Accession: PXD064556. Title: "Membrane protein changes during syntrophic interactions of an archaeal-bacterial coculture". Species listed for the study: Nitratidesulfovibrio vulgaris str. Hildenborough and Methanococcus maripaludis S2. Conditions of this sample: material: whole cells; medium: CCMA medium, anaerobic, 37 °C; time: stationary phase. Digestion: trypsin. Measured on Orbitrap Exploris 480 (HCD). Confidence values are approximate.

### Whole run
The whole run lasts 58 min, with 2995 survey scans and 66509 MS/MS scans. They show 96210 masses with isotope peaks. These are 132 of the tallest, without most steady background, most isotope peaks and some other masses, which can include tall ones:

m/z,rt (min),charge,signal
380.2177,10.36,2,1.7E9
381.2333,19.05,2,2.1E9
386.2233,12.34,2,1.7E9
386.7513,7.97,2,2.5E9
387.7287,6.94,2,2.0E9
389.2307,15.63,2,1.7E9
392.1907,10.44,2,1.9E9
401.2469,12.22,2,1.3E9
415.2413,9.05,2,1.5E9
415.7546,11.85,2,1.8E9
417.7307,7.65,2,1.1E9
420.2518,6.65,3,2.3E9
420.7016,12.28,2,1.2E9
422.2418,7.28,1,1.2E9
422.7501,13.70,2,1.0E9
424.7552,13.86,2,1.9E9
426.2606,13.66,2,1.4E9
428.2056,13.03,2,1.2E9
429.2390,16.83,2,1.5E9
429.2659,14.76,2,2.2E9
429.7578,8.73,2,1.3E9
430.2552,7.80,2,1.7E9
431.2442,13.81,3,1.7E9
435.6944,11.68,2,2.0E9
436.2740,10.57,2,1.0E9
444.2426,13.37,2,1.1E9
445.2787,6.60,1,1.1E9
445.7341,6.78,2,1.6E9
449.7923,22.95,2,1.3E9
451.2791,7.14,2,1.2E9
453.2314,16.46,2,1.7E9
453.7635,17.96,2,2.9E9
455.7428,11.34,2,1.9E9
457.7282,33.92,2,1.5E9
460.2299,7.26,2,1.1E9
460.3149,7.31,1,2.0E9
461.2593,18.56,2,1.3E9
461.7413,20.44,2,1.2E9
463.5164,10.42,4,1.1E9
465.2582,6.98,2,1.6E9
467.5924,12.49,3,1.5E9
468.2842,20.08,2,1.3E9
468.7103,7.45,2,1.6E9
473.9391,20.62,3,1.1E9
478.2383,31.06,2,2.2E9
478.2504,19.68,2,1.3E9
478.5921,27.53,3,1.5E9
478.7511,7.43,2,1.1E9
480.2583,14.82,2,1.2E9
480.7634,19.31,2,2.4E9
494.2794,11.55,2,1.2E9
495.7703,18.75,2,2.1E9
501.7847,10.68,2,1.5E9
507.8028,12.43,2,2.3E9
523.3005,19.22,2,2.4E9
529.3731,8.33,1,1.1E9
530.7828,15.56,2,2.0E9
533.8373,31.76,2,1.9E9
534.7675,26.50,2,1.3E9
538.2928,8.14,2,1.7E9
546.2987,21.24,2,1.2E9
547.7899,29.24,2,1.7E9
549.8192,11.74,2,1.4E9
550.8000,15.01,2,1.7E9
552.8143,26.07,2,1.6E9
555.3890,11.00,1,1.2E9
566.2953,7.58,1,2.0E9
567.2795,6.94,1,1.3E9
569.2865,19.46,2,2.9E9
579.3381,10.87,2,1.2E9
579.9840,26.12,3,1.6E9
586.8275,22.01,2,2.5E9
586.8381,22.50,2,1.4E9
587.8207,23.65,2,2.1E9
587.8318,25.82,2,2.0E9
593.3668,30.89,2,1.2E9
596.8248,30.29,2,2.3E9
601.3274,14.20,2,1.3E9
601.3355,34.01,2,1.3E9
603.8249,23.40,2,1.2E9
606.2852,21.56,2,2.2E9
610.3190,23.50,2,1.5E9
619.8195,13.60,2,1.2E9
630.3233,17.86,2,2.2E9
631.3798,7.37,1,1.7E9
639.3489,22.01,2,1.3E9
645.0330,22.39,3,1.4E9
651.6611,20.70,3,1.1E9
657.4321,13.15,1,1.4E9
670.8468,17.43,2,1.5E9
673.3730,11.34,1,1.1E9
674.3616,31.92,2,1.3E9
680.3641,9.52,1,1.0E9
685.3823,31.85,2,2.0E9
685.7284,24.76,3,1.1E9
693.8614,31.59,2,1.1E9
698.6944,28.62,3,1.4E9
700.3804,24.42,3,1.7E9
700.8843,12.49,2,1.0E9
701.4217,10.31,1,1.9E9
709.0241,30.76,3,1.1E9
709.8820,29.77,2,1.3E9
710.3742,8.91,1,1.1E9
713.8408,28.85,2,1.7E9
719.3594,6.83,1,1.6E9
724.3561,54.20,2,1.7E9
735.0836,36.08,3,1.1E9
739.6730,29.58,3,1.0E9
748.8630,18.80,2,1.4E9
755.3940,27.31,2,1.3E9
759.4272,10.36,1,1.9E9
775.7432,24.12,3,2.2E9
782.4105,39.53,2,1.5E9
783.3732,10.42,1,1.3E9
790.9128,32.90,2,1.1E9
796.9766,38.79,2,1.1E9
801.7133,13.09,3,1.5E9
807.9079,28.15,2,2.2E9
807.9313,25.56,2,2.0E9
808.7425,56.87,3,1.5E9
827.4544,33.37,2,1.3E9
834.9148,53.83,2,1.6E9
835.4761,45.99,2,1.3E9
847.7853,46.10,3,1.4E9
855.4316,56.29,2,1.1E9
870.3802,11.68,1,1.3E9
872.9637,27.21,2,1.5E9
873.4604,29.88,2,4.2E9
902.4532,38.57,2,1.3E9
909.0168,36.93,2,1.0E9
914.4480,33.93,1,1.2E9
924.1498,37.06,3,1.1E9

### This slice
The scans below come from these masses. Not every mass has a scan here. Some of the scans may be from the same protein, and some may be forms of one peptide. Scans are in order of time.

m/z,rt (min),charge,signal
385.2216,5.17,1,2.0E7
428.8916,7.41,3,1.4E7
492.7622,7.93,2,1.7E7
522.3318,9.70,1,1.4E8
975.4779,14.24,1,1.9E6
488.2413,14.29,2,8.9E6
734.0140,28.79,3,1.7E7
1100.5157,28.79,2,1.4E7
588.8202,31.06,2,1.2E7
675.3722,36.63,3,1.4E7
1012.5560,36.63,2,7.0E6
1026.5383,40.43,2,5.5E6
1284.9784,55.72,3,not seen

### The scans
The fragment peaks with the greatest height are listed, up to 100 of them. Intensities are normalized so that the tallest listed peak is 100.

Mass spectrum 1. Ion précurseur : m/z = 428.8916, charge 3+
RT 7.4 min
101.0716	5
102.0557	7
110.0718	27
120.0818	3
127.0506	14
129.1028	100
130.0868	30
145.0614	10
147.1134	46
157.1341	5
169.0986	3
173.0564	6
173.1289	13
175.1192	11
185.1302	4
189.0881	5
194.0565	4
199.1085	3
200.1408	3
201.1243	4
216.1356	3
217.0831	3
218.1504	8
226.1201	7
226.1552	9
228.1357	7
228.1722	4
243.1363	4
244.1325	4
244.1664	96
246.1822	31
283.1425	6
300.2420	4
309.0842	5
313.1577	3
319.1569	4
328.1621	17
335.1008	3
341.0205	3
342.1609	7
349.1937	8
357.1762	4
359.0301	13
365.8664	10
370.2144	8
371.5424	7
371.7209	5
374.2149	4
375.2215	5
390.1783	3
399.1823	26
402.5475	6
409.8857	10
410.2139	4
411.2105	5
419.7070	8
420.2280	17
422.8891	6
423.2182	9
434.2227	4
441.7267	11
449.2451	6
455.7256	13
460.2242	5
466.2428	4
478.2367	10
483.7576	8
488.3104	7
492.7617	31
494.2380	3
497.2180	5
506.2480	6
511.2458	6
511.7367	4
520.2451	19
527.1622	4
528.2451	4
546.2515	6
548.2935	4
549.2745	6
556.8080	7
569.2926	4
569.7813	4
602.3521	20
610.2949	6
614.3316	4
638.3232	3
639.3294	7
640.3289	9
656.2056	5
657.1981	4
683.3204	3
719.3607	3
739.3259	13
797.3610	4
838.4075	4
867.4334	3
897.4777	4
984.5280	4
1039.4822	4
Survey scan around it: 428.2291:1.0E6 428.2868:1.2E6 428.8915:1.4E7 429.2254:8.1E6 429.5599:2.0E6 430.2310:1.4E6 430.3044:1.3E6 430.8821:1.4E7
Top candidate: GDKSGTHNLEVK
P(correct): 0.99
Protein: ABC transporter, periplasmic substrate-binding protein (DVU_0745, Q72E34, Nitratidesulfovibrio vulgaris)
Identified fragments:
ion	m/z
y1-H2O	129.10
y1	147.11
y9++	492.76
y2	246.18
y1-NH3	130.09
imm. H	110.07
b8++	399.18
y5	602.35
b10++	520.25
b9++	455.73
a2	145.06
y11+++	409.89
precursor-NH3+++	423.22
y9-H2O++	483.76
y6++	370.21
b7++	342.16
y10++	556.81
y4	488.31
imm. E	102.06
y10+++	371.54
precursor-H2O+++	422.89
b2	173.06
b6	546.25
b10-H2O++	511.25
y8++	449.25
b3-H2O	283.14
y3	375.22
b6-H2O	528.25
y10-NH3++	548.29
int. NLE	357.18
b11++	569.78
y2-H2O	228.17
b10-NH3++	511.74
int. THNL	466.24
y9	984.53
y8	897.48
b10	1039.48
b8	797.36
y11++	614.33
b7	683.32
b8-H2O++	390.18
int. HNLE	494.24

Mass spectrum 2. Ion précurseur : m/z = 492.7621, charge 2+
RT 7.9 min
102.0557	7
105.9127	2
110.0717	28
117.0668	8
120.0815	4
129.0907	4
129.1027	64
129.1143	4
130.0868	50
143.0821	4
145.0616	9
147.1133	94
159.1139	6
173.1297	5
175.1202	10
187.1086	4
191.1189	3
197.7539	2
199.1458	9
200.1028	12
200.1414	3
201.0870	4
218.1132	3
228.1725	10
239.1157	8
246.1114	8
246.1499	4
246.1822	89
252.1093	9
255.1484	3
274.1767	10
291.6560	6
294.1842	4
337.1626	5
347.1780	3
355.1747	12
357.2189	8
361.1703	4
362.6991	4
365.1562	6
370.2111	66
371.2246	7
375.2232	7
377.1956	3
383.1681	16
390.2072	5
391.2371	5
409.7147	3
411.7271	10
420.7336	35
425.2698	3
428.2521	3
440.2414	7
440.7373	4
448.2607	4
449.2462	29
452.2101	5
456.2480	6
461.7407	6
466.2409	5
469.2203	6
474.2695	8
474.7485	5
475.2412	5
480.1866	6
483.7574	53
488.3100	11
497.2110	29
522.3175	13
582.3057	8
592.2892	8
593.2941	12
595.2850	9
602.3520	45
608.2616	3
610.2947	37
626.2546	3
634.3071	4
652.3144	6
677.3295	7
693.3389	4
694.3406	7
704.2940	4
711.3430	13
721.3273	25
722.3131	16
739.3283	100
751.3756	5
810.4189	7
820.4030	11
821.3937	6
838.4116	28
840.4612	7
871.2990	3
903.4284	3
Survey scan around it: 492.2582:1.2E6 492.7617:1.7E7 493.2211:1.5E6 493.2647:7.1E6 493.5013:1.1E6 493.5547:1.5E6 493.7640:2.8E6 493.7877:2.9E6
Against scan 1, this peptide measures about 300.14 Da lighter. Recurring here: that scan's y1, y2, y3, y4, y5, y6++ and y8++. Shifted by that mass: that scan's b6 to 246.11 (b3 here), b7 to 383.17 (b4 here), b8 to 497.21 (b5 here), b10 to 739.33 (b7 here).
Top candidate: SGTHNLEVK
P(correct): 0.99
Protein: ABC transporter, periplasmic substrate-binding protein (DVU_0745, Q72E34, Nitratidesulfovibrio vulgaris)
Identified fragments:
ion	m/z
b7	739.33
y1	147.11
y2	246.18
y6++	370.21
y1-H2O	129.10
precursor-H2O++	483.76
y1-NH3	130.09
y5	602.35
b6	610.29
y7++	420.73
y8++	449.25
b5	497.21
imm. H	110.07
b8	838.41
b7-H2O	721.33
b4	383.17
b7-NH3	722.31
a7	711.34
a4	355.17
y4	488.31
b8-H2O	820.40
y7-H2O++	411.73
y2-H2O	228.17
b2	145.06
int. HN	252.11
b3	246.11
a6	582.31
y3-H2O	357.22
int. TH	239.12
b6-H2O	592.29
a2	117.07
a8	810.42
y8-H2O++	440.24
y7	840.46
y3	375.22
imm. E	102.06
int. NLEV	456.25
b5-NH3	480.19
b8-NH3	821.39
b4-H2O	365.16
a5	469.22
int. THNL	466.24
y8-NH3++	440.74
b7-H2O++	361.17
a3	218.11

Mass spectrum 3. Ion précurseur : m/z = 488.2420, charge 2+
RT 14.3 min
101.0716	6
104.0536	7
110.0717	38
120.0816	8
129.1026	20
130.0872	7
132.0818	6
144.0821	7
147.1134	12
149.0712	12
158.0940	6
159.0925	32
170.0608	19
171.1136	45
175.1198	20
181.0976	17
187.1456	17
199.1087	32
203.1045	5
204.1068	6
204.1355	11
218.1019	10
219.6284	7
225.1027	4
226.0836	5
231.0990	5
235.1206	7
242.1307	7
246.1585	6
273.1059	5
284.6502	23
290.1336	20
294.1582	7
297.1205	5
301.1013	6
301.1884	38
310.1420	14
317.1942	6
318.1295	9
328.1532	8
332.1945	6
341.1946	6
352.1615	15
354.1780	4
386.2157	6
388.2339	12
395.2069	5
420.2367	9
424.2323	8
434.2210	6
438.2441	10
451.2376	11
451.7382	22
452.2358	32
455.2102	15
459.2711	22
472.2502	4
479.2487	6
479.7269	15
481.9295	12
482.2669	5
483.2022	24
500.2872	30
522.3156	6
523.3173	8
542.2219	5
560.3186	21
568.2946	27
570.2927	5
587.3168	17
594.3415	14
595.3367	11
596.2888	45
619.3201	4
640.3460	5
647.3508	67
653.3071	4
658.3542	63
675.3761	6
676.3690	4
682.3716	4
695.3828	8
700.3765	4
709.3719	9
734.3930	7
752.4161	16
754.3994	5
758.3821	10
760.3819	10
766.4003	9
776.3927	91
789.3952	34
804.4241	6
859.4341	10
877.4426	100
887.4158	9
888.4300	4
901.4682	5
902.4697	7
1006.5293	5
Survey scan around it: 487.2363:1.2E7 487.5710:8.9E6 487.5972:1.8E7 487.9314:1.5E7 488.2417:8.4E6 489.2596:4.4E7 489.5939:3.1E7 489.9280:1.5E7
Top candidate: WMASPAGQK
P(correct): 0.99
Protein: ABC transporter, periplasmic substrate-binding protein (DVU_0745, Q72E34, Nitratidesulfovibrio vulgaris)
Identified fragments:
ion	m/z
y7	658.35
y8	789.40
imm. W	159.09
y5	500.29
y1-H2O	129.10
a2	290.13
y6	587.32
precursor-NH3++	479.73
y1	147.11
b2	318.13
y5-NH3++	242.13
y1-NH3	130.09
imm. M	104.05
imm. Q	101.07
y3	332.19
y6-NH3	570.29
y7-H2O	640.35

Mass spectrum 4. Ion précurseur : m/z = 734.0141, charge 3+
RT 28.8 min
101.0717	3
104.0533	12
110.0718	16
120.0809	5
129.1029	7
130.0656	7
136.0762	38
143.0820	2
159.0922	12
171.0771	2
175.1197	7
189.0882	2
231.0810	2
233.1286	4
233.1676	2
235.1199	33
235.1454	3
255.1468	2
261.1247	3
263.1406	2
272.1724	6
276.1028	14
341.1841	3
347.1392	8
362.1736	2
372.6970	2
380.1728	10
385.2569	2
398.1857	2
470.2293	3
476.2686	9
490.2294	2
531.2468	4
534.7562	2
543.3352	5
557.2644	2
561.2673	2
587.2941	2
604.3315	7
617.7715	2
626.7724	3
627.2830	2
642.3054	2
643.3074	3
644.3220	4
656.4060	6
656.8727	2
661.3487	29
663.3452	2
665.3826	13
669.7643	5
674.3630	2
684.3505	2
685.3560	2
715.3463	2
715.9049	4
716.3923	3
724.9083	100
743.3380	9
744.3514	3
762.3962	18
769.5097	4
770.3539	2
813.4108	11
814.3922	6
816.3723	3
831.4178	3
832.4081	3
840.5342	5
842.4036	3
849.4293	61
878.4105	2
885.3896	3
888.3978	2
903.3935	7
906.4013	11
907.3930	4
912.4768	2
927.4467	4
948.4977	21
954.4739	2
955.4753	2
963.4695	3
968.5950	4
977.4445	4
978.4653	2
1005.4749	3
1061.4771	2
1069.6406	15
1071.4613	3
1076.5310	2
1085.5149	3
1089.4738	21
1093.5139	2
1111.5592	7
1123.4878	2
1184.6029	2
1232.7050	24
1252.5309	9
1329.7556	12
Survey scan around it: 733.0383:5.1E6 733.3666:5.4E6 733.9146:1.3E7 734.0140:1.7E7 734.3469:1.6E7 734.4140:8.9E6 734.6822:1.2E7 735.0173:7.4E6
Top candidate: SGMAPDKESWYVSTGQGMLR
P(correct): 0.99
Protein: ABC transporter, periplasmic substrate-binding protein (DVU_0745, Q72E34, Nitratidesulfovibrio vulgaris)
Identified fragments:
ion	m/z
y8	849.43
imm. Y	136.08
y6	661.35
b10	1089.47
y9	948.50
y7	762.40
b3	276.10
imm. M	104.05
imm. W	159.09
y4	476.27
int. PDKESW	743.34
b11	1252.53
b4	347.14
y5	604.33
y1	175.12
y10	1111.56
b9	903.39
y16++	927.45
y6-NH3	644.32
b9-H2O	885.39
int. YV-CO	235.15
y8-NH3	832.41
int. PDKE	470.23
b11++	626.77
b10-H2O	1071.46
y8-H2O	831.42
int. PDK	341.18
imm. Q	101.07
a10	1061.48
int. ST	189.09
b11-H2O++	617.77
int. ST-H2O	171.08
b14++	770.35
y5-NH3	587.29
y7-H2O++	372.70
int. YV	263.14
Likely interfering peptide: HPYTQALLSAIPR, 2+, precursor 733.91. Ions: b2 235.12, y2 272.17, y3 385.26, b3 398.19, y8 840.53, y9 968.60, y10 1069.64, y11 1232.71, y12 1329.76

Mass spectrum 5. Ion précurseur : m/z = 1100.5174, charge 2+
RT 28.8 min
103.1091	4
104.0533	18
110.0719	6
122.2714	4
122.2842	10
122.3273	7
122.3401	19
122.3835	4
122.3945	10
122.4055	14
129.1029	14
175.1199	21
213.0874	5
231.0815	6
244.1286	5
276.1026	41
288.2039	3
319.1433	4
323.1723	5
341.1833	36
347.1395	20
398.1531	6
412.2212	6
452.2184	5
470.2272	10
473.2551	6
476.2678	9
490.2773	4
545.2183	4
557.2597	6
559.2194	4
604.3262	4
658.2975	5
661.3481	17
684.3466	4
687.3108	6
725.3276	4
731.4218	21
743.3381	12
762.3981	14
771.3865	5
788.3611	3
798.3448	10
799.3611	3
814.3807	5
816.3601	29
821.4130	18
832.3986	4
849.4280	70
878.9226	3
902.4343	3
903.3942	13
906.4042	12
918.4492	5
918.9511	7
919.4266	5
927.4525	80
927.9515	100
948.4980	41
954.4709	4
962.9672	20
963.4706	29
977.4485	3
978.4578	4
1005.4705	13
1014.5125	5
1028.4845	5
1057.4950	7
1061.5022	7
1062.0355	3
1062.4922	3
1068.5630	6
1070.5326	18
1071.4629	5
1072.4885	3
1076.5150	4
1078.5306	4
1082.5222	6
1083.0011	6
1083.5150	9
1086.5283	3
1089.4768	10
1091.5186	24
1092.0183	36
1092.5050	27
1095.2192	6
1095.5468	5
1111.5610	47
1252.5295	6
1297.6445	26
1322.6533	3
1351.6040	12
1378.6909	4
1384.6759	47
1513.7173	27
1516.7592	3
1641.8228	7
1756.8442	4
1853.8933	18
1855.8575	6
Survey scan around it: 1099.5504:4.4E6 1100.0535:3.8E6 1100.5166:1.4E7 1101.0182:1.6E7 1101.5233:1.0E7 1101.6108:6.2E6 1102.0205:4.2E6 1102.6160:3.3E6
The same neutral mass as scan 4, at another charge and at about the same time. The peaks in common include that scan's y4, y5, y6, y7, y8, y9, y10 and y16++.
Top candidate: SGMAPDKESWYVSTGQGMLR
P(correct): 0.99
Protein: ABC transporter, periplasmic substrate-binding protein (DVU_0745, Q72E34, Nitratidesulfovibrio vulgaris)
Identified fragments:
ion	m/z
y16++ 13C	927.95
y16++	927.45
y8	849.43
y10	1111.56
y12	1384.68
y9	948.50
b3	276.10
int. PDK	341.18
precursor-H2O++ 13C	1092.02
y17++ 13C	963.47
b8	816.36
y13	1513.72
y11	1297.64
precursor-H2O++	1091.52
y1	175.12
y17++	962.97
b4	347.14
y14++	821.41
y16	1853.89
imm. M	104.05
y6	661.35
y7	762.40
b9	903.39
b12	1351.60
int. PDKESW	743.34
int. PDKE	470.23
b10	1089.48
b8-H2O	798.34
y4	476.27
y14	1641.82
y16-H2O++ 13C	918.95
b11	1252.53
int. PDKES	557.26
b7	687.31
int. APDK	412.22
int. PD	213.09
y18++	1028.48
b10-H2O	1071.46
int. DK	244.13
y16-H2O++	918.45
y15	1756.84
a4	319.14
b6	559.22
y8-NH3	832.40
y5	604.33
a8	788.36
y15++	878.92
y2	288.20

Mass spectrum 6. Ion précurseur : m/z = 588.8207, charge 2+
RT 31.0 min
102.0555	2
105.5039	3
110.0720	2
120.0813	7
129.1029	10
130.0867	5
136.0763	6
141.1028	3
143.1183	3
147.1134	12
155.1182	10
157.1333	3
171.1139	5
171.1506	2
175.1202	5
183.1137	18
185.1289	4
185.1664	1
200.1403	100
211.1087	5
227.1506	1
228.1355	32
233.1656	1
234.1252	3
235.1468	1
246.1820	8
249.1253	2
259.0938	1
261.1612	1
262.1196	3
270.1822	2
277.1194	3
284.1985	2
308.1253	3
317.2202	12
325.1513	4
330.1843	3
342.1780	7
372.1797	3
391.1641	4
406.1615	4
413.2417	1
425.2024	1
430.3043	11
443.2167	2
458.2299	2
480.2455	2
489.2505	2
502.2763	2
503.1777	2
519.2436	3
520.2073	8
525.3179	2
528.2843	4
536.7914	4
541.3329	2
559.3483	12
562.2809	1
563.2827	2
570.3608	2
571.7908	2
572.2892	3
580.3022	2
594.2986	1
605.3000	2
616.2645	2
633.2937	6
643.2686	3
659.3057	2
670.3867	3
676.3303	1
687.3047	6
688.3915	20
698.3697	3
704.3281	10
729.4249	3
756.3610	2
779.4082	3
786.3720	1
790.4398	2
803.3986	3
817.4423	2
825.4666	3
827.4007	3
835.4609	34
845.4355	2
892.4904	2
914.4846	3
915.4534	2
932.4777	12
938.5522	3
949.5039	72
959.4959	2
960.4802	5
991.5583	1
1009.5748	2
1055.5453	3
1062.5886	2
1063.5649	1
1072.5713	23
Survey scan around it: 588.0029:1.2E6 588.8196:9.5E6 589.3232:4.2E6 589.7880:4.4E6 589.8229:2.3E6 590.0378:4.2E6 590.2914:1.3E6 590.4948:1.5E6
Top candidate: NLNFEELAVK
P(correct): 0.99
Protein: Transketolase, N terminal half (MMP1115, Q6LY76, Methanococcus maripaludis)
Identified fragments:
ion	m/z
a2	200.14
y8	949.50
y7	835.46
b2	228.14
y6	688.39
y8-NH3	932.48
y5	559.35
y3	317.22
y1	147.11
y4	430.30
y1-H2O	129.10
y2	246.18
int. NFEE	520.21
imm. F	120.08
b3	342.18
b2-NH3	211.11
y1-NH3	130.09
int. AV	171.11
b3-NH3	325.15
int. NFE	391.16
int. LA	185.13
int. FEE	406.16
y6-H2O	670.39
int. NF	262.12
int. NF-CO	234.13
int. AV-CO	143.12
int. FEEL	519.24
int. FE	277.12
int. LA-CO	157.13
int. EEL	372.18
precursor-NH3++	580.30
int. EELA	443.22
y9	1062.59
y7-H2O	817.44
int. LAV	284.20
b4	489.25
int. FE-CO	249.13
y5-H2O	541.33
imm. E	102.06
int. EE	259.09
int. ELAV	413.24

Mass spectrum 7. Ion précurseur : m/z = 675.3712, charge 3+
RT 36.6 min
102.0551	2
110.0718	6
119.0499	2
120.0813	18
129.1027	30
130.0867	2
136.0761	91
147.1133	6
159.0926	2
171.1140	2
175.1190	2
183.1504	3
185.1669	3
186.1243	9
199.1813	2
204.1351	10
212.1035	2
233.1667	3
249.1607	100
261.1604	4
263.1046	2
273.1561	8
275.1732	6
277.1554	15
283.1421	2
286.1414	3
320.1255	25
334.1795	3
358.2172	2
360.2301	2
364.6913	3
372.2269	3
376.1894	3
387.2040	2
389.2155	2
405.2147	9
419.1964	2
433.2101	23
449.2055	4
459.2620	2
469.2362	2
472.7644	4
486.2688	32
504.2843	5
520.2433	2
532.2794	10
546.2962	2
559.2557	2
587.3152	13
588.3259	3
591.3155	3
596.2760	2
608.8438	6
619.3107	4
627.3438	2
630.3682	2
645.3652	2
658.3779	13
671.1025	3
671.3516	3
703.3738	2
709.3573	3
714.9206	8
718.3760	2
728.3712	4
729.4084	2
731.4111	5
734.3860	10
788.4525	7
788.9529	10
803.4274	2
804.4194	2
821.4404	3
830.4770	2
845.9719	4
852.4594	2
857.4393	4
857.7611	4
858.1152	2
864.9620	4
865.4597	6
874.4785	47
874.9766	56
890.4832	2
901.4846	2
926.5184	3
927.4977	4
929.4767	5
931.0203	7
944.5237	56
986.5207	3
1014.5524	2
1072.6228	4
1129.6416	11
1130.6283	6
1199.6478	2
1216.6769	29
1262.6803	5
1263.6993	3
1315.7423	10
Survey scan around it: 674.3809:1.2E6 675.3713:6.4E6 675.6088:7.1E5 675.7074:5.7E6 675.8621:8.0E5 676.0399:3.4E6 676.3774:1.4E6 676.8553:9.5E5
Top candidate: YIGDFLVSGKPLFTPNAGK
P(correct): 0.99
Protein: ABC transporter, periplasmic substrate-binding protein (DVU_0745, Q72E34, Nitratidesulfovibrio vulgaris)
Identified fragments:
ion	m/z
a2	249.16
imm. Y	136.08
y17++ 13C	874.98
y9	944.52
y17++	874.48
y5	486.27
y1-H2O	129.10
y12	1216.68
int. GDF	320.13
int. IGDF	433.21
imm. F	120.08
b2	277.16
y13++	658.38
y6	587.32
y11	1129.64
b10-NH3++	532.28
y15++ 13C	788.95
y7	734.39
y13	1315.74
y2	204.14
y2-H2O	186.12
y14++	714.92
int. SGK	273.16
y18++	931.02
y15++	788.45
y12++	608.84
y1	147.11
y3	275.17
b4	449.21
int. FL	261.16
y9-NH3	927.50
y16++	845.97
y9++	472.76
y10	1072.62
int. VSGK	372.23
int. FL-CO	233.17
y9-H2O	926.52
int. DFL	376.19
int. IGD	286.14
b3	334.18
b6	709.36
int. DF	263.10
b5	596.28
y5-NH3	469.24
int. PN	212.10
int. PNA	283.14
y4	389.22
int. PLFT	459.26
y12-NH3	1199.65
y1-NH3	130.09
int. FLV	360.23
int. IG	171.11
int. PLF	358.22

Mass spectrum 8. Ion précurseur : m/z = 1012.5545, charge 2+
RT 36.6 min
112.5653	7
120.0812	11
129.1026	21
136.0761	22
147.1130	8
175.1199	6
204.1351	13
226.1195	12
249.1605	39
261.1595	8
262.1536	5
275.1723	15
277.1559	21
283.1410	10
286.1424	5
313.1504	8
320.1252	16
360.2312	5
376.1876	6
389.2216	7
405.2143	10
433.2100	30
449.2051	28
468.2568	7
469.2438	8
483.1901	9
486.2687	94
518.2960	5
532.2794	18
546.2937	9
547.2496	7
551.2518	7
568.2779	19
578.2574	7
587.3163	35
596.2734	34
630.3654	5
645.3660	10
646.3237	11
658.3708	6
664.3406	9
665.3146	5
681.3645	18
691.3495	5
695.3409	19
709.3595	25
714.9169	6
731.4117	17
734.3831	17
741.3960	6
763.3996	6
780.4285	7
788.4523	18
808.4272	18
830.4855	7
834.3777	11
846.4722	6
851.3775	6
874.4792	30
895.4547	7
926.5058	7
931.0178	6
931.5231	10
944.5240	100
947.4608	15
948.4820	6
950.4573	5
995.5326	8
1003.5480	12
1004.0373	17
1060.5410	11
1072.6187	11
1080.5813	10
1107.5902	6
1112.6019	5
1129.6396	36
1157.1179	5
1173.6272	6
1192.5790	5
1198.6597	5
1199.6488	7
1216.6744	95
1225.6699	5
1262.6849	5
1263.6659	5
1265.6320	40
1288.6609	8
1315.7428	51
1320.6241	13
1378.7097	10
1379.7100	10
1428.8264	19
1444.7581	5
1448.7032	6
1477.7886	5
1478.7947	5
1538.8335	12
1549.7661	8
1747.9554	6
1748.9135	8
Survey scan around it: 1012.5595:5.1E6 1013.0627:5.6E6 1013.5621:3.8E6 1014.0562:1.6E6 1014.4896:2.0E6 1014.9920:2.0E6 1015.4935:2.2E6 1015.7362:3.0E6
The same neutral mass as scan 7, at another charge and at about the same time. Shared peaks include that scan's y11, y12, y13, y13++, y14++, y15++, y17++ and y18++.
Top candidate: YIGDFLVSGKPLFTPNAGK
P(correct): 0.99
Protein: ABC transporter, periplasmic substrate-binding protein (DVU_0745, Q72E34, Nitratidesulfovibrio vulgaris)
Identified fragments:
ion	m/z
y9	944.52
y12	1216.67
y5	486.27
y13	1315.74
a2	249.16
y11	1129.64
y6	587.32
b5	596.27
y17++	874.48
int. IGDF	433.21
b4	449.21
b6	709.36
imm. Y	136.08
y1-H2O	129.10
b2	277.16
a5	568.28
y14	1428.83
b10-NH3++	532.28
b7	808.43
a6	681.36
y15++	788.45
precursor-NH3++	1004.04
y7	734.38
int. GDF	320.13
y3	275.17
y2	204.14
precursor-H2O++	1003.55
b14	1538.83
imm. F	120.08
y10	1072.62
b10	1080.58
int. PNA	283.14
y18++ 13C	931.52
int. TPN	313.15
int. FL	261.16
y5-NH3	469.24
y1	147.11
b5-H2O	578.26
b8	895.45
a7	780.43
y12-NH3	1199.65
y9-H2O	926.51
y17	1747.96
y13++	658.37
y18++	931.02
y14++	714.92
int. DFL	376.19
y12-H2O	1198.66
b6-H2O	691.35
int. IGD	286.14
int. FLV	360.23

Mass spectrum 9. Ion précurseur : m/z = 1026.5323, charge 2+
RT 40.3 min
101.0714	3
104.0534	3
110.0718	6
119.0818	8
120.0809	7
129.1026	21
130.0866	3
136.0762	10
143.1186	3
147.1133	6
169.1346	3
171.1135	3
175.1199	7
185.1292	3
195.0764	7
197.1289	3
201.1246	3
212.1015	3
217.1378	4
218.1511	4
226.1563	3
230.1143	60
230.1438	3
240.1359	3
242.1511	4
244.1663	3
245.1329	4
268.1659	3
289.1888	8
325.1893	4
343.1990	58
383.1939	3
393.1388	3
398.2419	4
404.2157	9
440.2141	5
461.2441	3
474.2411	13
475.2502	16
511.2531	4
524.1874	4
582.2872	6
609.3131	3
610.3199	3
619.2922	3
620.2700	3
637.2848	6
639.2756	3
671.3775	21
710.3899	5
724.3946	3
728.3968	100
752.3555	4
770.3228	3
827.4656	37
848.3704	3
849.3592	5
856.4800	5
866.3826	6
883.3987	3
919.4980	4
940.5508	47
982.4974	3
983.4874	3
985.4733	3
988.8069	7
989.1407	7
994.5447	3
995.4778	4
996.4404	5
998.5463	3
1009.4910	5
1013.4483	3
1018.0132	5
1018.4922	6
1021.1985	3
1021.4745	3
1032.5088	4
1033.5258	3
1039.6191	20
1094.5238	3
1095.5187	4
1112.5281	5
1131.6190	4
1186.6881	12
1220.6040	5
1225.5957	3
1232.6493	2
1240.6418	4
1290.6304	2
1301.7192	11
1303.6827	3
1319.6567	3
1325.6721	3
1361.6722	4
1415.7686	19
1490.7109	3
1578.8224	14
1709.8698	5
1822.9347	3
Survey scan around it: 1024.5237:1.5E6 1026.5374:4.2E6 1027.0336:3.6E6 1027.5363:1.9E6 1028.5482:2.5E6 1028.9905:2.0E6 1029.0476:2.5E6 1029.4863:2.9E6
Top candidate: TQLMYNDFVLVGPVADAAK
P(correct): 0.99
Protein: ABC transporter, periplasmic substrate-binding protein (DVU_0745, Q72E34, Nitratidesulfovibrio vulgaris)
Identified fragments:
ion	m/z
y8	728.40
b2	230.11
b3	343.20
y10	940.55
y9	827.47
y1-H2O	129.10
y7	671.38
y11	1039.62
y14	1415.77
y5	475.25
y15	1578.82
b4	474.24
y12	1186.69
y13	1301.72
imm. Y	136.08
y4	404.22
y3	289.19
imm. F	120.08
b7	866.38
y1	147.11
y8-H2O	710.39
y16	1709.87
precursor-NH3++	1018.01
y2	218.15
int. MYND	524.19
int. LM	245.13
int. QL	242.15
b3-H2O	325.19
int. LM-CO	217.14
b10	1225.60
imm. M	104.05
int. PV-CO	169.13
y2-NH3	201.12
b8	1013.45
int. PVA	268.17
b7-H2O	848.37
int. VA	171.11
y17	1822.93
int. VA-CO	143.12
b5-H2O	619.29
imm. Q	101.07
b2-H2O	212.10
y1-NH3	130.09
int. PVAD	383.19
int. PV	197.13

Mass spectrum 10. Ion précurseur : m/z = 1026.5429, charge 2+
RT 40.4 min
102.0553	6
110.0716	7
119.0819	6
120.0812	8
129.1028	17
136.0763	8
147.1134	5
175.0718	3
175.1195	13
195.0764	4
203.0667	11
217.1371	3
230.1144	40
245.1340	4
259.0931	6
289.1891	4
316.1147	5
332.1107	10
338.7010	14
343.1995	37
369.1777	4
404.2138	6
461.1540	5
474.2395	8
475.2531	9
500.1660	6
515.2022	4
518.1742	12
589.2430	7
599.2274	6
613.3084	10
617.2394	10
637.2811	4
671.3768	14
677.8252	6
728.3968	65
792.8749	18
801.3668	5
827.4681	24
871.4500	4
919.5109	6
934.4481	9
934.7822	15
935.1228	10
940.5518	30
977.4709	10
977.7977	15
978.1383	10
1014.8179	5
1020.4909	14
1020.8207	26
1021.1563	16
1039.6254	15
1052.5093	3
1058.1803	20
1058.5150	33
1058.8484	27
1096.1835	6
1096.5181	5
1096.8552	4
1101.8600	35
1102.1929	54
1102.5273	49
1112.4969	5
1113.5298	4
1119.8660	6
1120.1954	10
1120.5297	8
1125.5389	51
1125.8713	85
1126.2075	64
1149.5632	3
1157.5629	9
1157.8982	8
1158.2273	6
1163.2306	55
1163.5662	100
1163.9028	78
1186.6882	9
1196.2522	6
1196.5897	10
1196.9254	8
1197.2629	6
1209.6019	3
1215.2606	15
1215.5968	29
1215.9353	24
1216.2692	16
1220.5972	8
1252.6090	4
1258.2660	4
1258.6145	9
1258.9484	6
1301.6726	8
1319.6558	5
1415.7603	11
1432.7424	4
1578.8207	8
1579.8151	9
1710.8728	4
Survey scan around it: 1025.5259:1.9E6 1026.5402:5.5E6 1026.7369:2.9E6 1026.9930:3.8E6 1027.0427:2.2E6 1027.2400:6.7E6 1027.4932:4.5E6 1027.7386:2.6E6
The same precursor as scan 9 and at about the same time. The peaks in common include that scan's y7, y8, y9, y10, y11, y12, y14 and y15.
Top candidate: TQLMYNDFVLVGPVADAAK
P(correct): 0.90
Protein: ABC transporter, periplasmic substrate-binding protein (DVU_0745, Q72E34, Nitratidesulfovibrio vulgaris)
Identified fragments:
ion	m/z
y8	728.40
b2	230.11
b3	343.20
y10	940.55
y9	827.47
y1-H2O	129.10
y11	1039.63
y7	671.38
y14	1415.76
y5	475.25
y15 13C	1579.82
y12	1186.69
imm. Y	136.08
y15	1578.82
b4	474.24
imm. F	120.08
y4	404.21
y1	147.11
y3	289.19
Likely interfering peptide: SDEEGVLAMLEEGGVAHRFYLTDTEESSYPDRTLMR, 4+, precursor 1026.74. Ions: y1 175.12, b2 203.07, b3 332.11, b4 461.15, b5 518.17, b6 617.24, b8 801.37

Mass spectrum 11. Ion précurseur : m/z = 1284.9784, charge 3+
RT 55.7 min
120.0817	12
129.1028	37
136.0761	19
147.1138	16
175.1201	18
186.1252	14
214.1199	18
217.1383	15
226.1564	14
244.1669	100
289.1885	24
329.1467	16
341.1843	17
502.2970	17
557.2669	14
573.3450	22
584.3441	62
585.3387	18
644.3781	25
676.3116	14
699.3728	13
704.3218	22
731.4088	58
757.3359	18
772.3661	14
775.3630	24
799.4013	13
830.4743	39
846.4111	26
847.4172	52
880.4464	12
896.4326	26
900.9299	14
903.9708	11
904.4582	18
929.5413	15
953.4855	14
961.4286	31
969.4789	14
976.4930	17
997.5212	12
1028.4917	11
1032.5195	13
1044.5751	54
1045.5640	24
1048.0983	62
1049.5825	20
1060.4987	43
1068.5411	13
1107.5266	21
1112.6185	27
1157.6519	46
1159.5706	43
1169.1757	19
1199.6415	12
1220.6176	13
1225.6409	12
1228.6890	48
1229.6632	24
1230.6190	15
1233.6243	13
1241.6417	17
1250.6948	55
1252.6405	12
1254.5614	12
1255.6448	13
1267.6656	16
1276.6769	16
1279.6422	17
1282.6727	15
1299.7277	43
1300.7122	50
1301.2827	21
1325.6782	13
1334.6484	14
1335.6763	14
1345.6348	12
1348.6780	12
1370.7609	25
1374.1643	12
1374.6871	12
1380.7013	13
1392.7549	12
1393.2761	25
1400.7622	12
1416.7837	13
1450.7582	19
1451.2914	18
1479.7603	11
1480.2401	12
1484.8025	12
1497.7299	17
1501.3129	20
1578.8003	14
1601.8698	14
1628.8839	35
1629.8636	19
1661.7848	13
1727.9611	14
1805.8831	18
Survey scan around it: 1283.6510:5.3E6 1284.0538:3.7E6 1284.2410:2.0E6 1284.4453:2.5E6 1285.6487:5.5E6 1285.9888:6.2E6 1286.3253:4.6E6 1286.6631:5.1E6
Top candidate: MIGLAESGHPGGSLSAIDIVSSLYYNIMNYDPKDPK
P(correct): 0.90
Protein: Transketolase, N terminal half (MMP1115, Q6LY76, Methanococcus maripaludis)
Identified fragments:
ion	m/z
y2	244.17
y5	584.34
b18++	847.42
y1-H2O	129.10
b9	896.43
b12	1107.53
imm. Y	136.08
y12	1497.73
y3-H2O	341.18
y8	976.49
y1	147.11
a2	217.14
y11	1334.65
b20++	953.49
b17	1578.80
y2-H2O	226.16
y10	1220.62
y6	699.37
b19++	903.97

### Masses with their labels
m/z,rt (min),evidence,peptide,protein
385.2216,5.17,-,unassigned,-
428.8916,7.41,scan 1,GDKSGTHNLEVK,"ABC transporter, periplasmic substrate-binding protein (Q72E34)"
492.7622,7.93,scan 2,SGTHNLEVK,"ABC transporter, periplasmic substrate-binding protein (Q72E34)"
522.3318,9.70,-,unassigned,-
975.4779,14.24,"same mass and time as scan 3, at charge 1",WMASPAGQK,"ABC transporter, periplasmic substrate-binding protein (Q72E34)"
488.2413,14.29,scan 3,WMASPAGQK,"ABC transporter, periplasmic substrate-binding protein (Q72E34)"
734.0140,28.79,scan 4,SGMAPDKESWYVSTGQGMLR,"ABC transporter, periplasmic substrate-binding protein (Q72E34)"
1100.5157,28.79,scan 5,SGMAPDKESWYVSTGQGMLR,"ABC transporter, periplasmic substrate-binding protein (Q72E34)"
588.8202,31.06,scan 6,NLNFEELAVK,"Transketolase, N terminal half (Q6LY76)"
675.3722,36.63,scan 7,YIGDFLVSGKPLFTPNAGK,"ABC transporter, periplasmic substrate-binding protein (Q72E34)"
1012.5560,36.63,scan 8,YIGDFLVSGKPLFTPNAGK,"ABC transporter, periplasmic substrate-binding protein (Q72E34)"
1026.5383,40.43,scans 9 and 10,TQLMYNDFVLVGPVADAAK,"ABC transporter, periplasmic substrate-binding protein (Q72E34)"
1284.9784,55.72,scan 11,MIGLAESGHPGGSLSAIDIVSSLYYNIMNYDPKDPK,"Transketolase, N terminal half (Q6LY76)"

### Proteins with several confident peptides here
- Scans 1, 2, 3, 4, 5, 7, 8, 9 and 10: 6 peptides of ABC transporter, periplasmic substrate-binding protein (DVU_0745, Q72E34, Nitratidesulfovibrio vulgaris). These scans cover residues 98-116, 140-151, 156-175 and 245-272 of its 272 residues.
- Scans 6 and 11: 2 peptides of Transketolase, N terminal half (MMP1115, Q6LY76, Methanococcus maripaludis). These scans cover residues 6-15 and 26-61 of its 275 residues.